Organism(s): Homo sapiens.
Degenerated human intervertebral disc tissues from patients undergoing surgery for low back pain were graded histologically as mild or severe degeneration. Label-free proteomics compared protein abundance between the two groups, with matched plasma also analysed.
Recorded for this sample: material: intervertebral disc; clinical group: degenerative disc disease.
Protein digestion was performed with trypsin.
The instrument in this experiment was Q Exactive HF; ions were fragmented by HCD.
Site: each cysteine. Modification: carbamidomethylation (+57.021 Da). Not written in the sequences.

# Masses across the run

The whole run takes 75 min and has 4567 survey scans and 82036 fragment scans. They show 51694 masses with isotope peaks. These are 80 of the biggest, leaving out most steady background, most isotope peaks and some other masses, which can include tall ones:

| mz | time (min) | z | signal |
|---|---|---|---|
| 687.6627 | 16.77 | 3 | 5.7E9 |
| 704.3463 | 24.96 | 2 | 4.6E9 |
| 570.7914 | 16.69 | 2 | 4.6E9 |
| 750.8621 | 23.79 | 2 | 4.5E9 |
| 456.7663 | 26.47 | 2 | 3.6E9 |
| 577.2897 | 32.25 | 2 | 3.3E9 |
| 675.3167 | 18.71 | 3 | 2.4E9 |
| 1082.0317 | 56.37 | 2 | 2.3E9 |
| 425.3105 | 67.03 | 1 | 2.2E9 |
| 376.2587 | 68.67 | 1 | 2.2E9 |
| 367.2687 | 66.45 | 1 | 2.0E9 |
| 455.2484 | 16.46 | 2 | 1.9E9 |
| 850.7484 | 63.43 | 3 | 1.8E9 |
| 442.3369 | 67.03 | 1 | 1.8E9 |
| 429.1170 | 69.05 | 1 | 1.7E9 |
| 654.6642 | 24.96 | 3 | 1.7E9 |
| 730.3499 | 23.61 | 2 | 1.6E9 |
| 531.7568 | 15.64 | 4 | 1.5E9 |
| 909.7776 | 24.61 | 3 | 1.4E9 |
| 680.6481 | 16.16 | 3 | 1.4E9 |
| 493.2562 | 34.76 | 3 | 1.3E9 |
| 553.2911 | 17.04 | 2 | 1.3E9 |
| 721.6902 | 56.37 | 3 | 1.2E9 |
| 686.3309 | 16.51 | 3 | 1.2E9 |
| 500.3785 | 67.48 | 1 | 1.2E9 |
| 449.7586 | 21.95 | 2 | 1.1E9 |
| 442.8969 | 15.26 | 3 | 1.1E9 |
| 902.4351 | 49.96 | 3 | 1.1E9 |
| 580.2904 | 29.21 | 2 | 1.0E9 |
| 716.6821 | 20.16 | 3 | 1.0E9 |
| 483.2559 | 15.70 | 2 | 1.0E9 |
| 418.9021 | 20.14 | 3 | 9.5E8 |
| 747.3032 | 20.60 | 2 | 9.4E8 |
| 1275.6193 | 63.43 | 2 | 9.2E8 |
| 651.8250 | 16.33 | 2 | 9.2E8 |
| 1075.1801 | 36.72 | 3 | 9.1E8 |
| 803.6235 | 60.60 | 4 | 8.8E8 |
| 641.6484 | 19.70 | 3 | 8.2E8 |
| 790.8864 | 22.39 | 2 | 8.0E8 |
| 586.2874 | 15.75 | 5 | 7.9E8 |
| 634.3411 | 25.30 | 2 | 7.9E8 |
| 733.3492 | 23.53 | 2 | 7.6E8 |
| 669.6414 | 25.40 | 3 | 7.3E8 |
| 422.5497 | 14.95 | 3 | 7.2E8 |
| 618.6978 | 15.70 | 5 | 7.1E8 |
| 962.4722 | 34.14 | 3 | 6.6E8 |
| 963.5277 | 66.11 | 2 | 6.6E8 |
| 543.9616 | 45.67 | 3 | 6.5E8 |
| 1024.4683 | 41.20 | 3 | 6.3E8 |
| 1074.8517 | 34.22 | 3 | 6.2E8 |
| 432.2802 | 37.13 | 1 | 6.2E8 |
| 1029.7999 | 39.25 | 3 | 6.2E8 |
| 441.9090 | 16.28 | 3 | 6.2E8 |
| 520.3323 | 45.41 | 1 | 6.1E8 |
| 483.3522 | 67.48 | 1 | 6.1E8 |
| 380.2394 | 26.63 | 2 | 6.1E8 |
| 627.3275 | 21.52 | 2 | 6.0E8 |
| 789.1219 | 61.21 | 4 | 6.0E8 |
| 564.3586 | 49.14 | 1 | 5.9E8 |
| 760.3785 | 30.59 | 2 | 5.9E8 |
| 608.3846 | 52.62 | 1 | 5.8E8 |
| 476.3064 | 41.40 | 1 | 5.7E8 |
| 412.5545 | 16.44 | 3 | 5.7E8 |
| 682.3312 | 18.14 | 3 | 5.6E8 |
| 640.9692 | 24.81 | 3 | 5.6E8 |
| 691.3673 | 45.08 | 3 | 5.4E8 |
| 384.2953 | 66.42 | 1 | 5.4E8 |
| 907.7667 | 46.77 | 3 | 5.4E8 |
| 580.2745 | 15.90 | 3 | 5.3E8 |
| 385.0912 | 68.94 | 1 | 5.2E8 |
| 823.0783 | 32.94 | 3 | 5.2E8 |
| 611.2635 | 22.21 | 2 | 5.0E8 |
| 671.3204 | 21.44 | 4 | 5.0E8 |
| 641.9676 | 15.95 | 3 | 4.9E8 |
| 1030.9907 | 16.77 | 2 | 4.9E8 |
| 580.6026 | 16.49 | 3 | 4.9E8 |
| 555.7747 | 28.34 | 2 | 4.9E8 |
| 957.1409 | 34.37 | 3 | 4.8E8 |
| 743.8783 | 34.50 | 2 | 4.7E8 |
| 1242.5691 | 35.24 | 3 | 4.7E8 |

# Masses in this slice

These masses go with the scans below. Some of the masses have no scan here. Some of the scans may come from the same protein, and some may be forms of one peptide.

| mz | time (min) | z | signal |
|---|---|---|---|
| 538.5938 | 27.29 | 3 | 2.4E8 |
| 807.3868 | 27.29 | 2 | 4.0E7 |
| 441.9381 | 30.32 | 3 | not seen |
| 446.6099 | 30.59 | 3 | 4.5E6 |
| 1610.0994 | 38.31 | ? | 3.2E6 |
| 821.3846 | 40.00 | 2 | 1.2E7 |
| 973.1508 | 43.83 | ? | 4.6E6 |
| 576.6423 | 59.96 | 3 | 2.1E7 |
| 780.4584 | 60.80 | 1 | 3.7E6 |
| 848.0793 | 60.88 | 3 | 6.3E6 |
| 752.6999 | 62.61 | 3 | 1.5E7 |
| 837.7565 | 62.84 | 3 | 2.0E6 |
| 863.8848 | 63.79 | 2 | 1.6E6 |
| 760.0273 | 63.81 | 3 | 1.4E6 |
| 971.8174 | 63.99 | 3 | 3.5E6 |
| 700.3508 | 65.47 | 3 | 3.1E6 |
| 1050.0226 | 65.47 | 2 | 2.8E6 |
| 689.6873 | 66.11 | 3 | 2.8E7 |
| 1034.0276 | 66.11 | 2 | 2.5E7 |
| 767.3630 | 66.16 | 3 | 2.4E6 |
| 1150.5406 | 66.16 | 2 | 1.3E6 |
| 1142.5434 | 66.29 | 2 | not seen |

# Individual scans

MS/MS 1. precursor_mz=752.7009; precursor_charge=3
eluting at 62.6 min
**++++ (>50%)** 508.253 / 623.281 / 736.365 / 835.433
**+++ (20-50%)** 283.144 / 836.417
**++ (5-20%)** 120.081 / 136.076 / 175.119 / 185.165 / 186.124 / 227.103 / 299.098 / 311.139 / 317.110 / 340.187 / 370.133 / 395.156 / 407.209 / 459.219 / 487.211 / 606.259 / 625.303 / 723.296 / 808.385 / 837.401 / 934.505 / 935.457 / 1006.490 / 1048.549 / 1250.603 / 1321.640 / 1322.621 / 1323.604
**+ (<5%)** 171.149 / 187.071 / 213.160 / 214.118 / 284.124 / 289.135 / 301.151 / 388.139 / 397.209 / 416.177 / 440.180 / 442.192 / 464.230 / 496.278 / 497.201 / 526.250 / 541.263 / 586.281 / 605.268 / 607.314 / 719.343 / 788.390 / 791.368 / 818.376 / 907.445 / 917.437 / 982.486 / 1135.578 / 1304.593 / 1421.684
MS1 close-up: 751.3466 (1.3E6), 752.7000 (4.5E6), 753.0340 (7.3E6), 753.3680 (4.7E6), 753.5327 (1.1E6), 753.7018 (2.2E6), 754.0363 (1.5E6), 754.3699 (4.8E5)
Proposed peptide: FYEGPELVADSNVVLDTTMR
Certainty: 0.99
Explained peaks:
y1	175.119
y3	407.209
y4	508.253
y5	623.281
y6	736.365
y7	835.433
y8	934.505
y9	1048.549
y10	1135.578
y11	1250.603
y12	1321.640
b2	311.139
b3	440.180
b4	497.201
b6	723.296
b8	935.457
b9	1006.490
y2-17	289.135
y5-18	605.268
y5-17	606.259
y6-17	719.343
b7-18	818.376
b8-18	917.437
b12-18	1304.593
a2	283.144
int. LV-28	185.165
int. NV-28	186.124
int. EG	187.071
int. LV	213.160
int. NV	214.118
int. PE	227.103
int. EGP	284.124
int. DSN-18	299.098
int. SNV	301.151
int. DSN	317.110
int. PEL	340.187
int. GPEL	397.209
int. DSNV	416.177
imm F	120.081
imm Y	136.076

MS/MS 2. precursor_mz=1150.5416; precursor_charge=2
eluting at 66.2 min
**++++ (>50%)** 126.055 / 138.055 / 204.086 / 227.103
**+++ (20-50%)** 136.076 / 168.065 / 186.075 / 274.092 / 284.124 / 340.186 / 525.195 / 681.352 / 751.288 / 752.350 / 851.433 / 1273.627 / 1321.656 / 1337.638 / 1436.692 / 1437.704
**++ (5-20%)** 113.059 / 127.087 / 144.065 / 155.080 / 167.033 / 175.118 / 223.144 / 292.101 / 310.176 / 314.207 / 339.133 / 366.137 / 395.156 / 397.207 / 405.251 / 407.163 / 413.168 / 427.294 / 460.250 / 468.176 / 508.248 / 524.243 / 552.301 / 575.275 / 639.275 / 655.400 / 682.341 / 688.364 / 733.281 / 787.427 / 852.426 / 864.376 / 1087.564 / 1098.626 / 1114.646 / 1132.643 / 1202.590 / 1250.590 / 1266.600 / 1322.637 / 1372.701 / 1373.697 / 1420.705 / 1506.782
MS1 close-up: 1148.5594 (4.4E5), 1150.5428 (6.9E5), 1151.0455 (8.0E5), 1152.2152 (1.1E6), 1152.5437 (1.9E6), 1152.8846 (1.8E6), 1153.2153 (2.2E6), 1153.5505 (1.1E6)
Proposed peptide: [Formyl]-FYEGPELVADSNVVLDTTM[Oxidation]R
Certainty: 0.85
Explained peaks:
y1	175.118
y4	524.243
y5	639.275
y6	752.350
y7	851.433
y11	1266.600
y12	1337.638
y13	1436.692
b2	339.133
b3	468.176
b4	525.195
b6	751.288
b7	864.376
y4-64	460.250
y5-64	575.275
y6-64	688.364
y7-64	787.427
y11-64	1202.590
y12-64	1273.627
y13-64	1372.701
b6-18	733.281
int. EGP	284.124
int. PEL	340.186
int. GPEL	397.207
int. EGPE	413.168
imm Y	136.076
y13-64 13C	1373.697
y13 13C	1437.704

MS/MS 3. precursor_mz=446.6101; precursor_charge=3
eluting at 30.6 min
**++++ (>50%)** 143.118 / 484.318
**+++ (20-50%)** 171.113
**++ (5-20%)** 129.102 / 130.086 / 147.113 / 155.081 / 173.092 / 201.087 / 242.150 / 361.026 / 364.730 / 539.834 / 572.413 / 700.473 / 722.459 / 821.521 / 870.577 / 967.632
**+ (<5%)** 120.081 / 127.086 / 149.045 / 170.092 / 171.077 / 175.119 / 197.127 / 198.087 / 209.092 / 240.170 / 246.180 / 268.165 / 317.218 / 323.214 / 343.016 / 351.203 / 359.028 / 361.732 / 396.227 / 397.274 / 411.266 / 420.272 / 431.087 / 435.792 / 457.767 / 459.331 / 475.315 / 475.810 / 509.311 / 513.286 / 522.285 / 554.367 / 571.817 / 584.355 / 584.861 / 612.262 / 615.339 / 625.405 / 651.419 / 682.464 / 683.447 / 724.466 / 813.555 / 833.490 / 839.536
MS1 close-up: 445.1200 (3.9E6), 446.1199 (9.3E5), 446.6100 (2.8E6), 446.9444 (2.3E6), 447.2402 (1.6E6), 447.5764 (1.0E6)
Proposed peptide: AVAEPGIQLK[Methyl]AVK
Certainty: 0.90
Explained peaks:
y1	147.113
y2	246.180
y3	317.218
y4	459.331
y5	572.413
y6	700.473
y7	813.555
y8	870.577
y8(2+)	435.792
y9	967.632
y9(2+)	484.318
y11(2+)	584.355
b2	171.113
b3	242.150
y1-18	129.102
y1-17	130.086
y6-17	683.447
y9-17(2+)	475.810
y10-18(2+)	539.834
a2	143.118
int. PG-28	127.086
int. PG	155.081
int. AE-28	173.092
int. AE	201.087
int. PGI	268.165
int. PGIQ	396.227
int. PGIQL	509.311
int. PGIQLK[Methyl]	651.419
y11(2+) 13C	584.861

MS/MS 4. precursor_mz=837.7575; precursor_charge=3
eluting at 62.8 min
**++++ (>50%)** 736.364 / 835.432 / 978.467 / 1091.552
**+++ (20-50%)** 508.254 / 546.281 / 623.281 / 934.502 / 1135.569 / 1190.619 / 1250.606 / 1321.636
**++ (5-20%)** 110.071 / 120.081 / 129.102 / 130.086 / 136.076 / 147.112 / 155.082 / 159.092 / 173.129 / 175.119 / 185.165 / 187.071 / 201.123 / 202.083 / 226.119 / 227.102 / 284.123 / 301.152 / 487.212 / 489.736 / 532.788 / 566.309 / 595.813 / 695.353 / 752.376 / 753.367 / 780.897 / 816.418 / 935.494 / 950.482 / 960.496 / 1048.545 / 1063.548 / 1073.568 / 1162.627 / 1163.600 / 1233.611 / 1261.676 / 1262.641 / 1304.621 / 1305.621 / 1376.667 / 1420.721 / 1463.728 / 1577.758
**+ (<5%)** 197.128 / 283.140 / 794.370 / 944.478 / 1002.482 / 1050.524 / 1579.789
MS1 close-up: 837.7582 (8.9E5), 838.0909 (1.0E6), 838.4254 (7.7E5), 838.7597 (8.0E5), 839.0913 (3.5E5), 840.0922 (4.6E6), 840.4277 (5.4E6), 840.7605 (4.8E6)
Against scan 1, the neutral mass is about 255.17 Da heavier. Shared peaks include scan 1's y5, y6, y7, y8, y9, y10, y11 and y12. Moved by the same mass: scan 1's b2 to 566.309 (b4 here), b3 to 695.353 (b5 here), b4 to 752.376 (b6 here), b6 to 978.467 (b8 here), b8 to 1190.619 (b10 here).
Proposed peptide: VRFYEGPELVADSNVVLDTTMR
Certainty: 0.99
Explained peaks:
y1	175.119
y4	508.254
y5	623.281
y6	736.364
y7	835.432
y8	934.502
y9	1048.545
y10	1135.569
y11	1250.606
y12	1321.636
y13	1420.721
b4	566.309
b5	695.353
b6	752.376
b8	978.467
b8(2+)	489.736
b9	1091.552
b9(2+)	546.281
b10	1190.619
b10(2+)	595.813
b12	1376.667
b13	1463.728
b14	1577.758
y12-17	1304.621
b2-17(2+)	120.081
a10	1162.627
int. GP	155.082
int. EG	187.071
int. SN	202.083
int. PE	227.102
int. SNV-18	283.140
int. EGP	284.123
int. SNV	301.152
imm Y	136.076
y12-17 13C	1305.621

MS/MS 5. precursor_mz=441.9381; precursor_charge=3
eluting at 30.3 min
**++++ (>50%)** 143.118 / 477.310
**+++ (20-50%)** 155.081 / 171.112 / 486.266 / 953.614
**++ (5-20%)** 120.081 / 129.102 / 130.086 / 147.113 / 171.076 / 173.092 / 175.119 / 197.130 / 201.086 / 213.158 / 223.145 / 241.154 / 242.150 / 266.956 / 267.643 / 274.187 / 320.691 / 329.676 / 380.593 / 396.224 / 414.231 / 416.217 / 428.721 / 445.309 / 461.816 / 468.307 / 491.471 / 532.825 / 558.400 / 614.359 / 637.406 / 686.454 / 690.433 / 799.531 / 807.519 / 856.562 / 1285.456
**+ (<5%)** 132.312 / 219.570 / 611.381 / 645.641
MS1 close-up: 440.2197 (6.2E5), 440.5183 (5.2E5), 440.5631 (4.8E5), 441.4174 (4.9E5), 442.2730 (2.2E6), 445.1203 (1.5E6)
Compared with scan 3, this peptide measures about 14.02 Da lighter. Shared peaks include that scan's b2, b3 and y1. Shifted by that mass: scan 3's y4 to 445.309, y5 to 558.400, y6 to 686.454, y7 to 799.531, y8 to 856.562.
Proposed peptide: AVAEPGIQLKAVK
Certainty: 0.99
Explained peaks:
y1	147.113
y4	445.309
y5	558.400
y6	686.454
y7	799.531
y8	856.562
y9	953.614
y9(2+)	477.310
b2	171.112
b3	242.150
y1-18	129.102
y1-17	130.086
y10-18(2+)	532.825
a2	143.118
int. PG	155.081
int. AE-28	173.092
int. AE	201.086
int. PGIQ	396.224
int. PGIQLK	637.406

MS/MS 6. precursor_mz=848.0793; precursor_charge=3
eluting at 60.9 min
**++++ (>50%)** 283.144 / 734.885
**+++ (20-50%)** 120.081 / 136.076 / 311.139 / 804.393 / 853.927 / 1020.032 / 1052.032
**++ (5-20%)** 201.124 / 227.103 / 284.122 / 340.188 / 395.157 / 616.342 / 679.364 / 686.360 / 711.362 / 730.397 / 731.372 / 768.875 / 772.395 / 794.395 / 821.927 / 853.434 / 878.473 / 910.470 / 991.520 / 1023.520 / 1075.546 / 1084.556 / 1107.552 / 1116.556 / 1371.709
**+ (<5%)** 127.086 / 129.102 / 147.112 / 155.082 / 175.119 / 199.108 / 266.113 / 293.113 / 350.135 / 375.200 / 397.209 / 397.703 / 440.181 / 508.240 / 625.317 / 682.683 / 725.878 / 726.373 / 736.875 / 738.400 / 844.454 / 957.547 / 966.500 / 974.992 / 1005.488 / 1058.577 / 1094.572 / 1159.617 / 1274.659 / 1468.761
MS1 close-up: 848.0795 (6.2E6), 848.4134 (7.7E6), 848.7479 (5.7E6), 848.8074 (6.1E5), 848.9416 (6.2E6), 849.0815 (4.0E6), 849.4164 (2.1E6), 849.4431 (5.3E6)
Against scan 1, the neutral mass is about 286.14 Da heavier. Recurring here: that scan's b2, b3 and y1. Shifted by that mass: scan 1's y4 to 794.395 (y7 here).
Proposed peptide: FYEGPELVADSNVVLDTTM[Oxidation]RGGR
Certainty: 0.99
Explained peaks:
y1	175.119
y7	794.395
y7(2+)	397.703
y13(2+)	711.362
y14(2+)	768.875
y15(2+)	804.393
y16(2+)	853.927
y17(2+)	910.470
y18(2+)	974.992
y19(2+)	1023.520
y20(2+)	1052.032
y21(2+)	1116.556
b2	311.139
b3	440.181
y7-64	730.397
y13-64(2+)	679.364
y14-64(2+)	736.875
y15-64(2+)	772.395
y16-64(2+)	821.927
y17-64(2+)	878.473
y19-64(2+)	991.520
y20-64(2+)	1020.032
y21-64(2+)	1084.556
y21-18(2+)	1107.552
a2	283.144
int. GP-28	127.086
int. GP	155.082
int. PE-28	199.108
int. PE	227.103
int. EGP-18	266.113
int. EGP	284.122
int. YE	293.113
int. PEL	340.188
int. YEG	350.135
int. GPEL	397.209
int. PELVAD	625.317
imm F	120.081
imm Y	136.076
Probable co-eluting peptide: DLPPDTTLLDLQNNK (2+), giving y1 147.112, y3 375.200, y5 616.342, y6 731.372, y7 844.454, b8 853.434, y9 1058.577, y11 1274.659, y12 1371.709, y13 1468.761

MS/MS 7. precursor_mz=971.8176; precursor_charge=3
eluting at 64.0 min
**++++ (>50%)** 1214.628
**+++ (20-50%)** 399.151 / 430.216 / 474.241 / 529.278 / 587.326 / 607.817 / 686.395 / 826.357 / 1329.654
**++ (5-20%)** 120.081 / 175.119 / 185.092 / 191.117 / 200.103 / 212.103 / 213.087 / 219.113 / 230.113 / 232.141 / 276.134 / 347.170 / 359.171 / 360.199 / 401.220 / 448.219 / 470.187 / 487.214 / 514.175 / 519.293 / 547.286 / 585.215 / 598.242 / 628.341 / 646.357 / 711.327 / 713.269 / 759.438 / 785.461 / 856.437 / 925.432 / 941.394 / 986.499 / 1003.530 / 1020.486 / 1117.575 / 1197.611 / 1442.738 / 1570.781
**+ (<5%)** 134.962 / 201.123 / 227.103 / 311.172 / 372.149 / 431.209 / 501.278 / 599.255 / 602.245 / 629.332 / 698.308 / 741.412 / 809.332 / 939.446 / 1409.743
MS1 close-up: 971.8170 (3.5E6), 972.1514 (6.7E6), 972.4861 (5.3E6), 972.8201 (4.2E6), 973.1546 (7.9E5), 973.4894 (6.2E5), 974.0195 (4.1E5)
Proposed peptide: AFQTVVLDPEGDAQIDPNW[Dioxidation]VVLNQGR
Certainty: 0.90
Explained peaks:
y1	175.119
y2	232.141
y3	360.199
y4	474.241
y5	587.326
y6	686.395
y7	785.461
y8	1003.530
y9	1117.575
y10	1214.628
y10(2+)	607.817
y11	1329.654
y12	1442.738
y18(2+)	1020.486
b2	219.113
b3	347.170
b4	448.219
b5	547.286
b6	646.357
b7	759.438
y8-17	986.499
y10-17	1197.611
b5-18	529.278
b6-18	628.341
b6-17	629.332
a2	191.117
a5	519.293
int. DP-28	185.092
int. AQ	200.103
int. TV	201.123
int. PN	212.103
int. DP	213.087
int. PE	227.103
int. QT	230.113
int. FQ	276.134
int. GDAQ	372.149
int. DPEG	399.151
int. PEGDA	470.187
int. PEGDAQ	598.242
imm F	120.081

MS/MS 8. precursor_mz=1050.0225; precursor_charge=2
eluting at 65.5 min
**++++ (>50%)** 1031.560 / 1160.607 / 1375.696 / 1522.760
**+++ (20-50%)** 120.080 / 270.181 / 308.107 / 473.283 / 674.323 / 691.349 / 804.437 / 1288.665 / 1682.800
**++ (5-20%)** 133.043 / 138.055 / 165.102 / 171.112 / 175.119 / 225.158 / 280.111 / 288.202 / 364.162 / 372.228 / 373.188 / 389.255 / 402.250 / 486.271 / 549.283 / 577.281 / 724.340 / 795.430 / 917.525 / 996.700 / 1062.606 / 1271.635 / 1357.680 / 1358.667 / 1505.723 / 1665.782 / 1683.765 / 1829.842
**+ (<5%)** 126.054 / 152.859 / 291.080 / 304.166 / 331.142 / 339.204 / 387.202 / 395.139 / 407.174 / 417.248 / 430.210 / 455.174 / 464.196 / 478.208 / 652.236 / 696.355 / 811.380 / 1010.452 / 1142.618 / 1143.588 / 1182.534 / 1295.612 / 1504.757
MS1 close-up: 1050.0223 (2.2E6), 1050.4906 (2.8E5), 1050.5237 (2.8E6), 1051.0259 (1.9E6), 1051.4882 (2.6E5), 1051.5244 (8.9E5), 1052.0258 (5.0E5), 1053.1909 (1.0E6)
Proposed peptide: LGVFCFSQENIIW[Dioxidation]ANLR
Certainty: 0.90
Explained peaks:
y1	175.119
y2	288.202
y3	402.250
y4	473.283
y5	691.349
y6	804.437
y7	917.525
y8	1031.560
y9	1160.607
y10	1288.665
y11	1375.696
y12	1522.760
y13	1682.800
y14	1829.842
b2	171.112
b3	270.181
b4	417.248
b5	577.281
b6	724.340
b7	811.380
b10	1182.534
b11	1295.612
y5-17	674.323
y9-17	1143.588
y10-17	1271.635
y11-18	1357.680
y11-17	1358.667
y12-18	1504.757
y12-17	1505.723
y13-17	1665.782
a4	389.255
a5	549.283
a6	696.355
int. FC-28	280.111
int. GVF	304.166
int. FC	308.107
int. CFS	395.139
int. VFC	407.174
int. FCF	455.174
int. GVFC	464.196
imm F	120.080
imm C(cam)	133.043

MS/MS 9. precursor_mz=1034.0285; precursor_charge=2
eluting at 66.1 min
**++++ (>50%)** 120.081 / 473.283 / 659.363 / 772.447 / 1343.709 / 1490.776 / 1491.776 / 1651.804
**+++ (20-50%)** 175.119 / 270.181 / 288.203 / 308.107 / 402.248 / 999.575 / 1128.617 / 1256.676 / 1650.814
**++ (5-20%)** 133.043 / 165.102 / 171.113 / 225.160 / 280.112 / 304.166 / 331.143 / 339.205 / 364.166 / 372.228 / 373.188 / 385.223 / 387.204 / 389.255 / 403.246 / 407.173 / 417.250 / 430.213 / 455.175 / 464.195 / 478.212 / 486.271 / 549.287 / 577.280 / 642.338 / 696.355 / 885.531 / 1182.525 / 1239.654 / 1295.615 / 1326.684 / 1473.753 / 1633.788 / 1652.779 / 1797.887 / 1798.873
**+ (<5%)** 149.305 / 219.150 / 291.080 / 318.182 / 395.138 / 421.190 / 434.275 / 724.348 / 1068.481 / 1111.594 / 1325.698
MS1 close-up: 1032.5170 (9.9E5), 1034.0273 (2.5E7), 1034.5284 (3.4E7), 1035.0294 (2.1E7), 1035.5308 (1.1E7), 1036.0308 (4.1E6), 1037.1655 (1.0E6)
Compared with scan 8, the neutral mass is about 31.99 Da lighter. Recurring here: that scan's b5, b6, b10, b11, y1, y2, y3 and y4. Moved by the same mass: that scan's y5 to 659.363, y6 to 772.447, y7 to 885.531, y8 to 999.575, y9 to 1128.617.
Proposed peptide: LGVFCFSQENIIWANLR
Certainty: 0.99
Explained peaks:
y1	175.119
y2	288.203
y3	402.248
y4	473.283
y5	659.363
y6	772.447
y7	885.531
y8	999.575
y9	1128.617
y10	1256.676
y11	1343.709
y12	1490.776
y13	1650.814
y14	1797.887
b2	171.113
b3	270.181
b4	417.250
b5	577.280
b6	724.348
b9	1068.481
b10	1182.525
b11	1295.615
y3-17	385.223
y5-17	642.338
y9-17	1111.594
y10-17	1239.654
y11-18	1325.698
y11-17	1326.684
y12-17	1473.753
y13-17	1633.788
a4	389.255
a5	549.287
a6	696.355
int. FC-28	280.112
int. GVF	304.166
int. FC	308.107
int. CFS	395.138
int. VFC	407.173
int. FCF	455.175
int. GVFC	464.195
imm F	120.081
imm C(cam)	133.043
y12 13C	1491.776
y13 13C	1651.804

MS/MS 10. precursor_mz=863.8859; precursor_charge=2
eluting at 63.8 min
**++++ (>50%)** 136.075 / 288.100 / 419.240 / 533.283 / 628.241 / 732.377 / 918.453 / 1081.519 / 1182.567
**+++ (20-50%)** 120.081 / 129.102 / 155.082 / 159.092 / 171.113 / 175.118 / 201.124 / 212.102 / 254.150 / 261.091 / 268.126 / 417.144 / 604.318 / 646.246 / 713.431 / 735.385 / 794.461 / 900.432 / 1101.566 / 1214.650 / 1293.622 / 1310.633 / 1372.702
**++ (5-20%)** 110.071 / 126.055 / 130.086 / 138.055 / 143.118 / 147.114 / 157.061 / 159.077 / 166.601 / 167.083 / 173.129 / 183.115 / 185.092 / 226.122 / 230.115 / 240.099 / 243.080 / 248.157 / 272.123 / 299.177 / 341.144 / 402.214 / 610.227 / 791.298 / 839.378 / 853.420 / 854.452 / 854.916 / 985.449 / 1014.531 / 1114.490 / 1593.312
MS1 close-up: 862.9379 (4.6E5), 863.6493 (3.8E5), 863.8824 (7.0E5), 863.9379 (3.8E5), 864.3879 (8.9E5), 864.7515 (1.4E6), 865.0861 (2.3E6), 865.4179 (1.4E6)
Proposed peptide: [Formyl]-QMEQTYWQANPFR
Certainty: 0.90
Explained peaks:
y1	175.118
y3	419.240
y4	533.283
y5	604.318
y6	732.377
y7	918.453
y8	1081.519
y9	1182.567
y10	1310.633
b1	157.061
b2	288.100
b3	417.144
b5	646.246
y3-17	402.214
b5-18	628.241
b6-18	791.298
int. NP	212.102
int. QT	230.115
int. ME-18	243.080
int. ME	261.091
imm F	120.081
imm Y	136.075
imm W	159.092

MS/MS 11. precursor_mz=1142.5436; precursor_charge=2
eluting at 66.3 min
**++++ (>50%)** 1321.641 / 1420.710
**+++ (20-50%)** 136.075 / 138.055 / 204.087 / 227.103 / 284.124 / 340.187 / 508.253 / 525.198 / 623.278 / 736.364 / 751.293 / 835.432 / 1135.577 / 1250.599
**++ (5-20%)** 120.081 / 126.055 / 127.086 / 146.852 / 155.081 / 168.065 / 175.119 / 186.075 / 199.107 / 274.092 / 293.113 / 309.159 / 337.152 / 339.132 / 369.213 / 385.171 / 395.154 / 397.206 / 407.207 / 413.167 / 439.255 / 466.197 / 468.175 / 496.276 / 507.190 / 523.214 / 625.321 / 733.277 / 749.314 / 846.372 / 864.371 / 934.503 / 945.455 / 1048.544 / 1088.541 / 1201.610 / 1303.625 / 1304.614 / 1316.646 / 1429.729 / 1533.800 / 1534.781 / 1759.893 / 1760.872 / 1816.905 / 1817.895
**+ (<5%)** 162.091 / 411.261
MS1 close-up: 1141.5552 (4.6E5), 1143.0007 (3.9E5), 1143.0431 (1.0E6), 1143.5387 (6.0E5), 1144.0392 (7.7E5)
Against scan 2, the neutral mass is about 16.00 Da lighter. The peaks in common include scan 2's b2, b3, b4, b6, b7 and y1. Shifted by that mass: that scan's y4 to 508.253, y5 to 623.278, y6 to 736.364, y7 to 835.432, y11 to 1250.599.
Proposed peptide: [Formyl]-FYEGPELVADSNVVLDTTMR
Certainty: 0.75
Explained peaks:
y1	175.119
y3	407.207
y4	508.253
y5	623.278
y6	736.364
y7	835.432
y8	934.503
y9	1048.544
y10	1135.577
y11	1250.599
y12	1321.641
y13	1420.710
y14	1533.800
y16	1759.893
y17	1816.905
b2	339.132
b3	468.175
b4	525.198
b6	751.293
b7	864.371
y12-18	1303.625
y12-17	1304.614
b4-18	507.190
b6-18	733.277
b7-18	846.372
int. GP-28	127.086
int. GP	155.081
int. PE-28	199.107
int. PE	227.103
int. EGP	284.124
int. YE	293.113
int. PEL	340.187
int. GPEL	397.206
int. EGPE	413.167
int. PELV	439.255
int. PELVAD	625.321
imm F	120.081
imm Y	136.075
y17 13C	1817.895

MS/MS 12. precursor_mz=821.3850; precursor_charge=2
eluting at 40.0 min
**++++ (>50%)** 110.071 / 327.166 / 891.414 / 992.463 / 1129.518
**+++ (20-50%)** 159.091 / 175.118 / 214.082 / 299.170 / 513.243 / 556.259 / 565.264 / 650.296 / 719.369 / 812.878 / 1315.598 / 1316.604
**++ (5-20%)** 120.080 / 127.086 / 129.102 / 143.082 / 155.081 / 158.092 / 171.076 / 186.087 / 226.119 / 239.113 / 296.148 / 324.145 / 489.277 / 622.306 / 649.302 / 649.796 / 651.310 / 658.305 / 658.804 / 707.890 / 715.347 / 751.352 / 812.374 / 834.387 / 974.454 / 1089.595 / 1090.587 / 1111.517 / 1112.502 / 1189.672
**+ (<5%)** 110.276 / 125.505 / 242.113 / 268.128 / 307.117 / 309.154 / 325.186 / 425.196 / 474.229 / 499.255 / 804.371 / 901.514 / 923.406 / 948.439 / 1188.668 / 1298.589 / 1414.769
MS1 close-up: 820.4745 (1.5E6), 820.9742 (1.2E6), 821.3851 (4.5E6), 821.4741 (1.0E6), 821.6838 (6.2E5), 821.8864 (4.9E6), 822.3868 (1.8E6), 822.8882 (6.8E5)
Proposed peptide: [Formyl]-NALWHTGDTESQVR
Certainty: 0.85
Explained peaks:
y1	175.118
y4	489.277
y6	719.369
y7	834.387
y8	891.414
y9	992.463
y10	1129.518
y10(2+)	565.264
y11	1315.598
y11(2+)	658.305
b2	214.082
b3	327.166
b4	513.243
b5	650.296
b6	751.352
b8	923.406
y1-17	158.092
y9-18	974.454
y10-18	1111.517
y10-17	1112.502
y10-18(2+)	556.259
y11-18(2+)	649.302
y11-17(2+)	649.796
b3-18	309.154
a2	186.087
a3	299.170
a5	622.306
precursor-18(2+)	812.374
int. HT	239.113
int. WH-28	296.148
int. WH	324.145
imm H	110.071
imm W	159.091
y11(2+) 13C	658.804
y11 13C	1316.604

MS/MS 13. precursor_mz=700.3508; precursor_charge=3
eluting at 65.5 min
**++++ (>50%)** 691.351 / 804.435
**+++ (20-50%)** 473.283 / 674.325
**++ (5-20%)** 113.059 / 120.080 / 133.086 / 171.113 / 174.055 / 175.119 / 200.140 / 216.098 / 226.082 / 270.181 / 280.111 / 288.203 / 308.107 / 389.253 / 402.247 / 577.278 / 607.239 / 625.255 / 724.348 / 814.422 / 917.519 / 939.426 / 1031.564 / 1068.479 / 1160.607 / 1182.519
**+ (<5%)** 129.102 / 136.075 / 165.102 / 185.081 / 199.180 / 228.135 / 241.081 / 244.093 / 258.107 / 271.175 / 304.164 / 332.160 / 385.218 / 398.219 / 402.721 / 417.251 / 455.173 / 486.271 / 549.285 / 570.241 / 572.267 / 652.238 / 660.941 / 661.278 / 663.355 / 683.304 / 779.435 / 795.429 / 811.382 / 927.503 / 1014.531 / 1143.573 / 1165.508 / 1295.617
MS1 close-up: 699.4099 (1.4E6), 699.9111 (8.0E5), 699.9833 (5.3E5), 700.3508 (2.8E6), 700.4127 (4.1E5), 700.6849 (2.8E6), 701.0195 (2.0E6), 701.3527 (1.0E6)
The same neutral mass as scan 8, in a different charge state and at about the same time. Recurring here: that scan's y2, y3, y4, y5, y6, y7, y8 and y9.
Proposed peptide: LGVFCFSQENIIW[Dioxidation]ANLR
Certainty: 0.90
Explained peaks:
y1	175.119
y2	288.203
y3	402.247
y4	473.283
y5	691.351
y6	804.435
y6(2+)	402.721
y7	917.519
y8	1031.564
y9	1160.607
b2	171.113
b3	270.181
b4	417.251
b5	577.278
b6	724.348
b7	811.382
b9	1068.479
b10	1182.519
b11	1295.617
y2-17	271.175
y3-17	385.218
y5-17	674.325
y8-17	1014.531
y9-17	1143.573
b10-17	1165.508
a4	389.253
a5	549.285
int. NI-28	200.140
int. SQ	216.098
int. EN-18	226.082
int. NI	228.135
int. EN	244.093
int. QE	258.107
int. FC-28	280.111
int. GVF	304.164
int. FC	308.107
int. IW[Dioxidation]	332.160
int. FCF	455.173
imm F	120.080

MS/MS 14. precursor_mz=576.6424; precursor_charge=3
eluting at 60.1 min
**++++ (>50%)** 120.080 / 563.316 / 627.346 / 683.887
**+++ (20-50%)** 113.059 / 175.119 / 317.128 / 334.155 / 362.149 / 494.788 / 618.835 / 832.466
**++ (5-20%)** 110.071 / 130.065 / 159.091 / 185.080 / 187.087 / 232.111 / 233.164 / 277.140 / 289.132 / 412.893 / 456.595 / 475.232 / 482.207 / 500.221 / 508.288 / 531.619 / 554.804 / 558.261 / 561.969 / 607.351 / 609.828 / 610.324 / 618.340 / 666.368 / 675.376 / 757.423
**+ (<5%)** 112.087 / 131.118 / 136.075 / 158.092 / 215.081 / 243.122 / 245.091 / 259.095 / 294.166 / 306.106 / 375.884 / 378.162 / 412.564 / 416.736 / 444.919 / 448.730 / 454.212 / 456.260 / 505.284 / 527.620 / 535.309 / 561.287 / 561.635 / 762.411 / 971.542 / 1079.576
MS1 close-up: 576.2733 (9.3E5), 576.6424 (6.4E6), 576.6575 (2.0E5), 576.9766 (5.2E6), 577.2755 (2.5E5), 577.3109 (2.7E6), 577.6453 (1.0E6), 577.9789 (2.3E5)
Proposed peptide: [Formyl]-WFLQHRPQVGYIR
Certainty: 0.90
Explained peaks:
y1	175.119
y4	508.288
y5	607.351
y7	832.466
y7(2+)	416.736
y8(2+)	494.788
y9(2+)	563.316
y10(2+)	627.346
y11(2+)	683.887
y11(3+)	456.260
y12(2+)	757.423
y12(3+)	505.284
b1	215.081
b2	362.149
b3	475.232
b6(2+)	448.730
b8(2+)	561.287
y1-17	158.092
y8-17	971.542
y9-17(2+)	554.804
y10-17(2+)	618.835
y11-17(2+)	675.376
a1	187.087
a2	334.155
int. HR	294.166
int. LQHR	535.309
imm H	110.071
imm R-17	112.087
imm F	120.080
imm Y	136.075
imm W	159.091
y11(3+) 13C	456.595

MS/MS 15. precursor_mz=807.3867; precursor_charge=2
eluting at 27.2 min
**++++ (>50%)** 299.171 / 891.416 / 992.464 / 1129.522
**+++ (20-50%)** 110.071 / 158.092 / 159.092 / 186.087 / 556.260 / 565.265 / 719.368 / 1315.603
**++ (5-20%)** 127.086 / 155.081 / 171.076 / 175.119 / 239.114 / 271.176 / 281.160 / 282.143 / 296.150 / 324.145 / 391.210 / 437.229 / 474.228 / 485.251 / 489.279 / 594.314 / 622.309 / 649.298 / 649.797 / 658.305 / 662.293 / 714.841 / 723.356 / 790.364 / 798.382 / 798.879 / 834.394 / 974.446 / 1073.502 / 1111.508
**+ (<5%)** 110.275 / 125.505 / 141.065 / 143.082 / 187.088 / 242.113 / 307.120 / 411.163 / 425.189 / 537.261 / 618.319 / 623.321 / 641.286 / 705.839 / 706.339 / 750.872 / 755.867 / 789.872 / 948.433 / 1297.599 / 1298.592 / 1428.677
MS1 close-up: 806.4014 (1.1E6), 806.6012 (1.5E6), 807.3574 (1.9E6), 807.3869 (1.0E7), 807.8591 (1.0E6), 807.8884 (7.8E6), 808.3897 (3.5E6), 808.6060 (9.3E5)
Against scan 12, the neutral mass is about 28.00 Da lighter. The peaks in common include that scan's y6, y7, y8, y9, y10, y10(2+), y11 and y11(2+). Moved by the same mass: that scan's b2 to 186.087, b3 to 299.171, b4 to 485.251, b5 to 622.309, b6 to 723.356.
Proposed peptide: NALWHTGDTESQVR
Certainty: 0.99
Explained peaks:
y1	175.119
y4	489.279
y5	618.319
y6	719.368
y7	834.394
y8	891.416
y9	992.464
y10	1129.522
y10(2+)	565.265
y11	1315.603
y11(2+)	658.305
y12	1428.677
y12(2+)	714.841
b2	186.087
b3	299.171
b4	485.251
b5	622.309
b6	723.356
y9-18	974.446
y10-18	1111.508
y10-18(2+)	556.260
y11-18	1297.599
y11-18(2+)	649.298
y11-17(2+)	649.797
y12-18(2+)	705.839
b3-18	281.160
b3-17	282.143
a2	158.092
a3	271.176
a5	594.314
precursor-18(2+)	798.382
precursor-17(2+)	798.879
int. HT	239.114
int. WH-28	296.150
int. WH	324.145
int. HTGD	411.163
int. LWH	437.229
imm H	110.071
imm W	159.092
b2 13C	187.088
y12-18(2+) 13C	706.339
y11-18 13C	1298.592

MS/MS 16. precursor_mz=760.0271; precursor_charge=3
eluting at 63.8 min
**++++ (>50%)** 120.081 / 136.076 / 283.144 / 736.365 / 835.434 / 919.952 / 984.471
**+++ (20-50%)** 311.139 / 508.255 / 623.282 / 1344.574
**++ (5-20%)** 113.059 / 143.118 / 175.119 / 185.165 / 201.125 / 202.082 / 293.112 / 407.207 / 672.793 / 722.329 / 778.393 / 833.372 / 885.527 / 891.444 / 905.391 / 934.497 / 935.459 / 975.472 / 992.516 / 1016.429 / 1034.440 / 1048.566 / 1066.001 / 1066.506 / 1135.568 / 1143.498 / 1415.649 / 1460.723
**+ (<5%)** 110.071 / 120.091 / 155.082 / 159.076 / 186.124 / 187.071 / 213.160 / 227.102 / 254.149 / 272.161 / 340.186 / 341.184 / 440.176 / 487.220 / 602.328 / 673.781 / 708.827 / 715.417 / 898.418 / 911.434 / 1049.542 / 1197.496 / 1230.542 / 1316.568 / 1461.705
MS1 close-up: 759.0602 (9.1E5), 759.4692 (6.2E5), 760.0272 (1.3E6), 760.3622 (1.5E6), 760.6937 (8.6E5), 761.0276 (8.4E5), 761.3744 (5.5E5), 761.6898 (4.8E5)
Compared with scan 1, the neutral mass is about 21.98 Da heavier. The peaks in common include that scan's y1, y3, y4, y5, y6, y7, y8 and y10.
Proposed peptide: FYEGPELVADSNVVLDTTMR plus a sodium ion in place of a proton (+21.982 Da), site not determined
Certainty: 0.90
Explained peaks:
y1	175.119
y3	407.207
y4	508.255
y5	623.282
y6	736.365
y7	835.434
y8	934.497
y10	1135.568
y14(2+)	778.393
y16(2+)	891.444
y17(2+)	919.952
y18(2+)	984.471
y19(2+)	1066.001
b2	311.139
b3	440.176
b8	935.459
b10	1143.498
b11	1230.542
b12	1344.574
y17-17(2+)	911.434
y18-18(2+)	975.472
a2	283.144
int. GP	155.082
int. EG-28	159.076
int. LV-28	185.165
int. EG	187.071
int. SN	202.082
int. LV	213.160
int. PE	227.102
int. YE	293.112
int. PEL	340.186
imm F	120.081
imm Y	136.076
y19(2+) 13C	1066.506

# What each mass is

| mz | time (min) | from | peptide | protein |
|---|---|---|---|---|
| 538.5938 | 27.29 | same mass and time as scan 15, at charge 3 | NALWHTGDTESQVR | COMP |
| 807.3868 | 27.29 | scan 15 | NALWHTGDTESQVR | COMP |
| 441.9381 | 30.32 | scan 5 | AVAEPGIQLKAVK | COMP (or a close relative) |
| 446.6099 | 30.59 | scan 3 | AVAEPGIQLK[Methyl]AVK | COMP (or a close relative) |
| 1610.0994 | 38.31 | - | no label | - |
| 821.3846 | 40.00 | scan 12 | [Formyl]-NALWHTGDTESQVR | COMP |
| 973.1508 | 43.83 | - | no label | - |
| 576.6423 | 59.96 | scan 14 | [Formyl]-WFLQHRPQVGYIR | COMP (or a close relative) |
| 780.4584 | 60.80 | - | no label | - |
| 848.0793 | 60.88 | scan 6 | FYEGPELVADSNVVLDTTM[Oxidation]RGGR | COMP |
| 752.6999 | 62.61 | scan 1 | FYEGPELVADSNVVLDTTMR | COMP |
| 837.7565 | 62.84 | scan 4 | VRFYEGPELVADSNVVLDTTMR | COMP |
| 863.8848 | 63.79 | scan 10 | [Formyl]-QMEQTYWQANPFR | COMP |
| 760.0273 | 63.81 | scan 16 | FYEGPELVADSNVVLDTTMR with a sodium ion in place of a proton (+21.982 Da) (unlocalised) | COMP |
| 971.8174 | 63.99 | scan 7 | AFQTVVLDPEGDAQIDPNW[Dioxidation]VVLNQGR | COMP |
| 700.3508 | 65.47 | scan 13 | LGVFCFSQENIIW[Dioxidation]ANLR | COMP |
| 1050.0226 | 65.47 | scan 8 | LGVFCFSQENIIW[Dioxidation]ANLR | COMP |
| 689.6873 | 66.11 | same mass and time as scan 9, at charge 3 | LGVFCFSQENIIWANLR | COMP |
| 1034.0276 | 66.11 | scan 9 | LGVFCFSQENIIWANLR | COMP |
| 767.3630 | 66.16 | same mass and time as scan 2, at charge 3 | [Formyl]-FYEGPELVADSNVVLDTTM[Oxidation]R | COMP |
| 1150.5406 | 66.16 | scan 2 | [Formyl]-FYEGPELVADSNVVLDTTM[Oxidation]R | COMP |
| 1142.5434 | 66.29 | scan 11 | [Formyl]-FYEGPELVADSNVVLDTTMR (uncertain) | COMP, if the peptide is right |

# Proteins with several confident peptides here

- Scans 1, 2, 3, 4, 5, 6, 7, 8, 9, 10, 12, 13, 14, 15 and 16: 9 peptides of Cartilage oligomeric matrix protein (COMP, P49747). These scans cover residues 533-558, 616-641, 652-665 and 684-738 of its 757 residues. 2 of the peptides could also come from a close relative. Scan 11 may belong here too.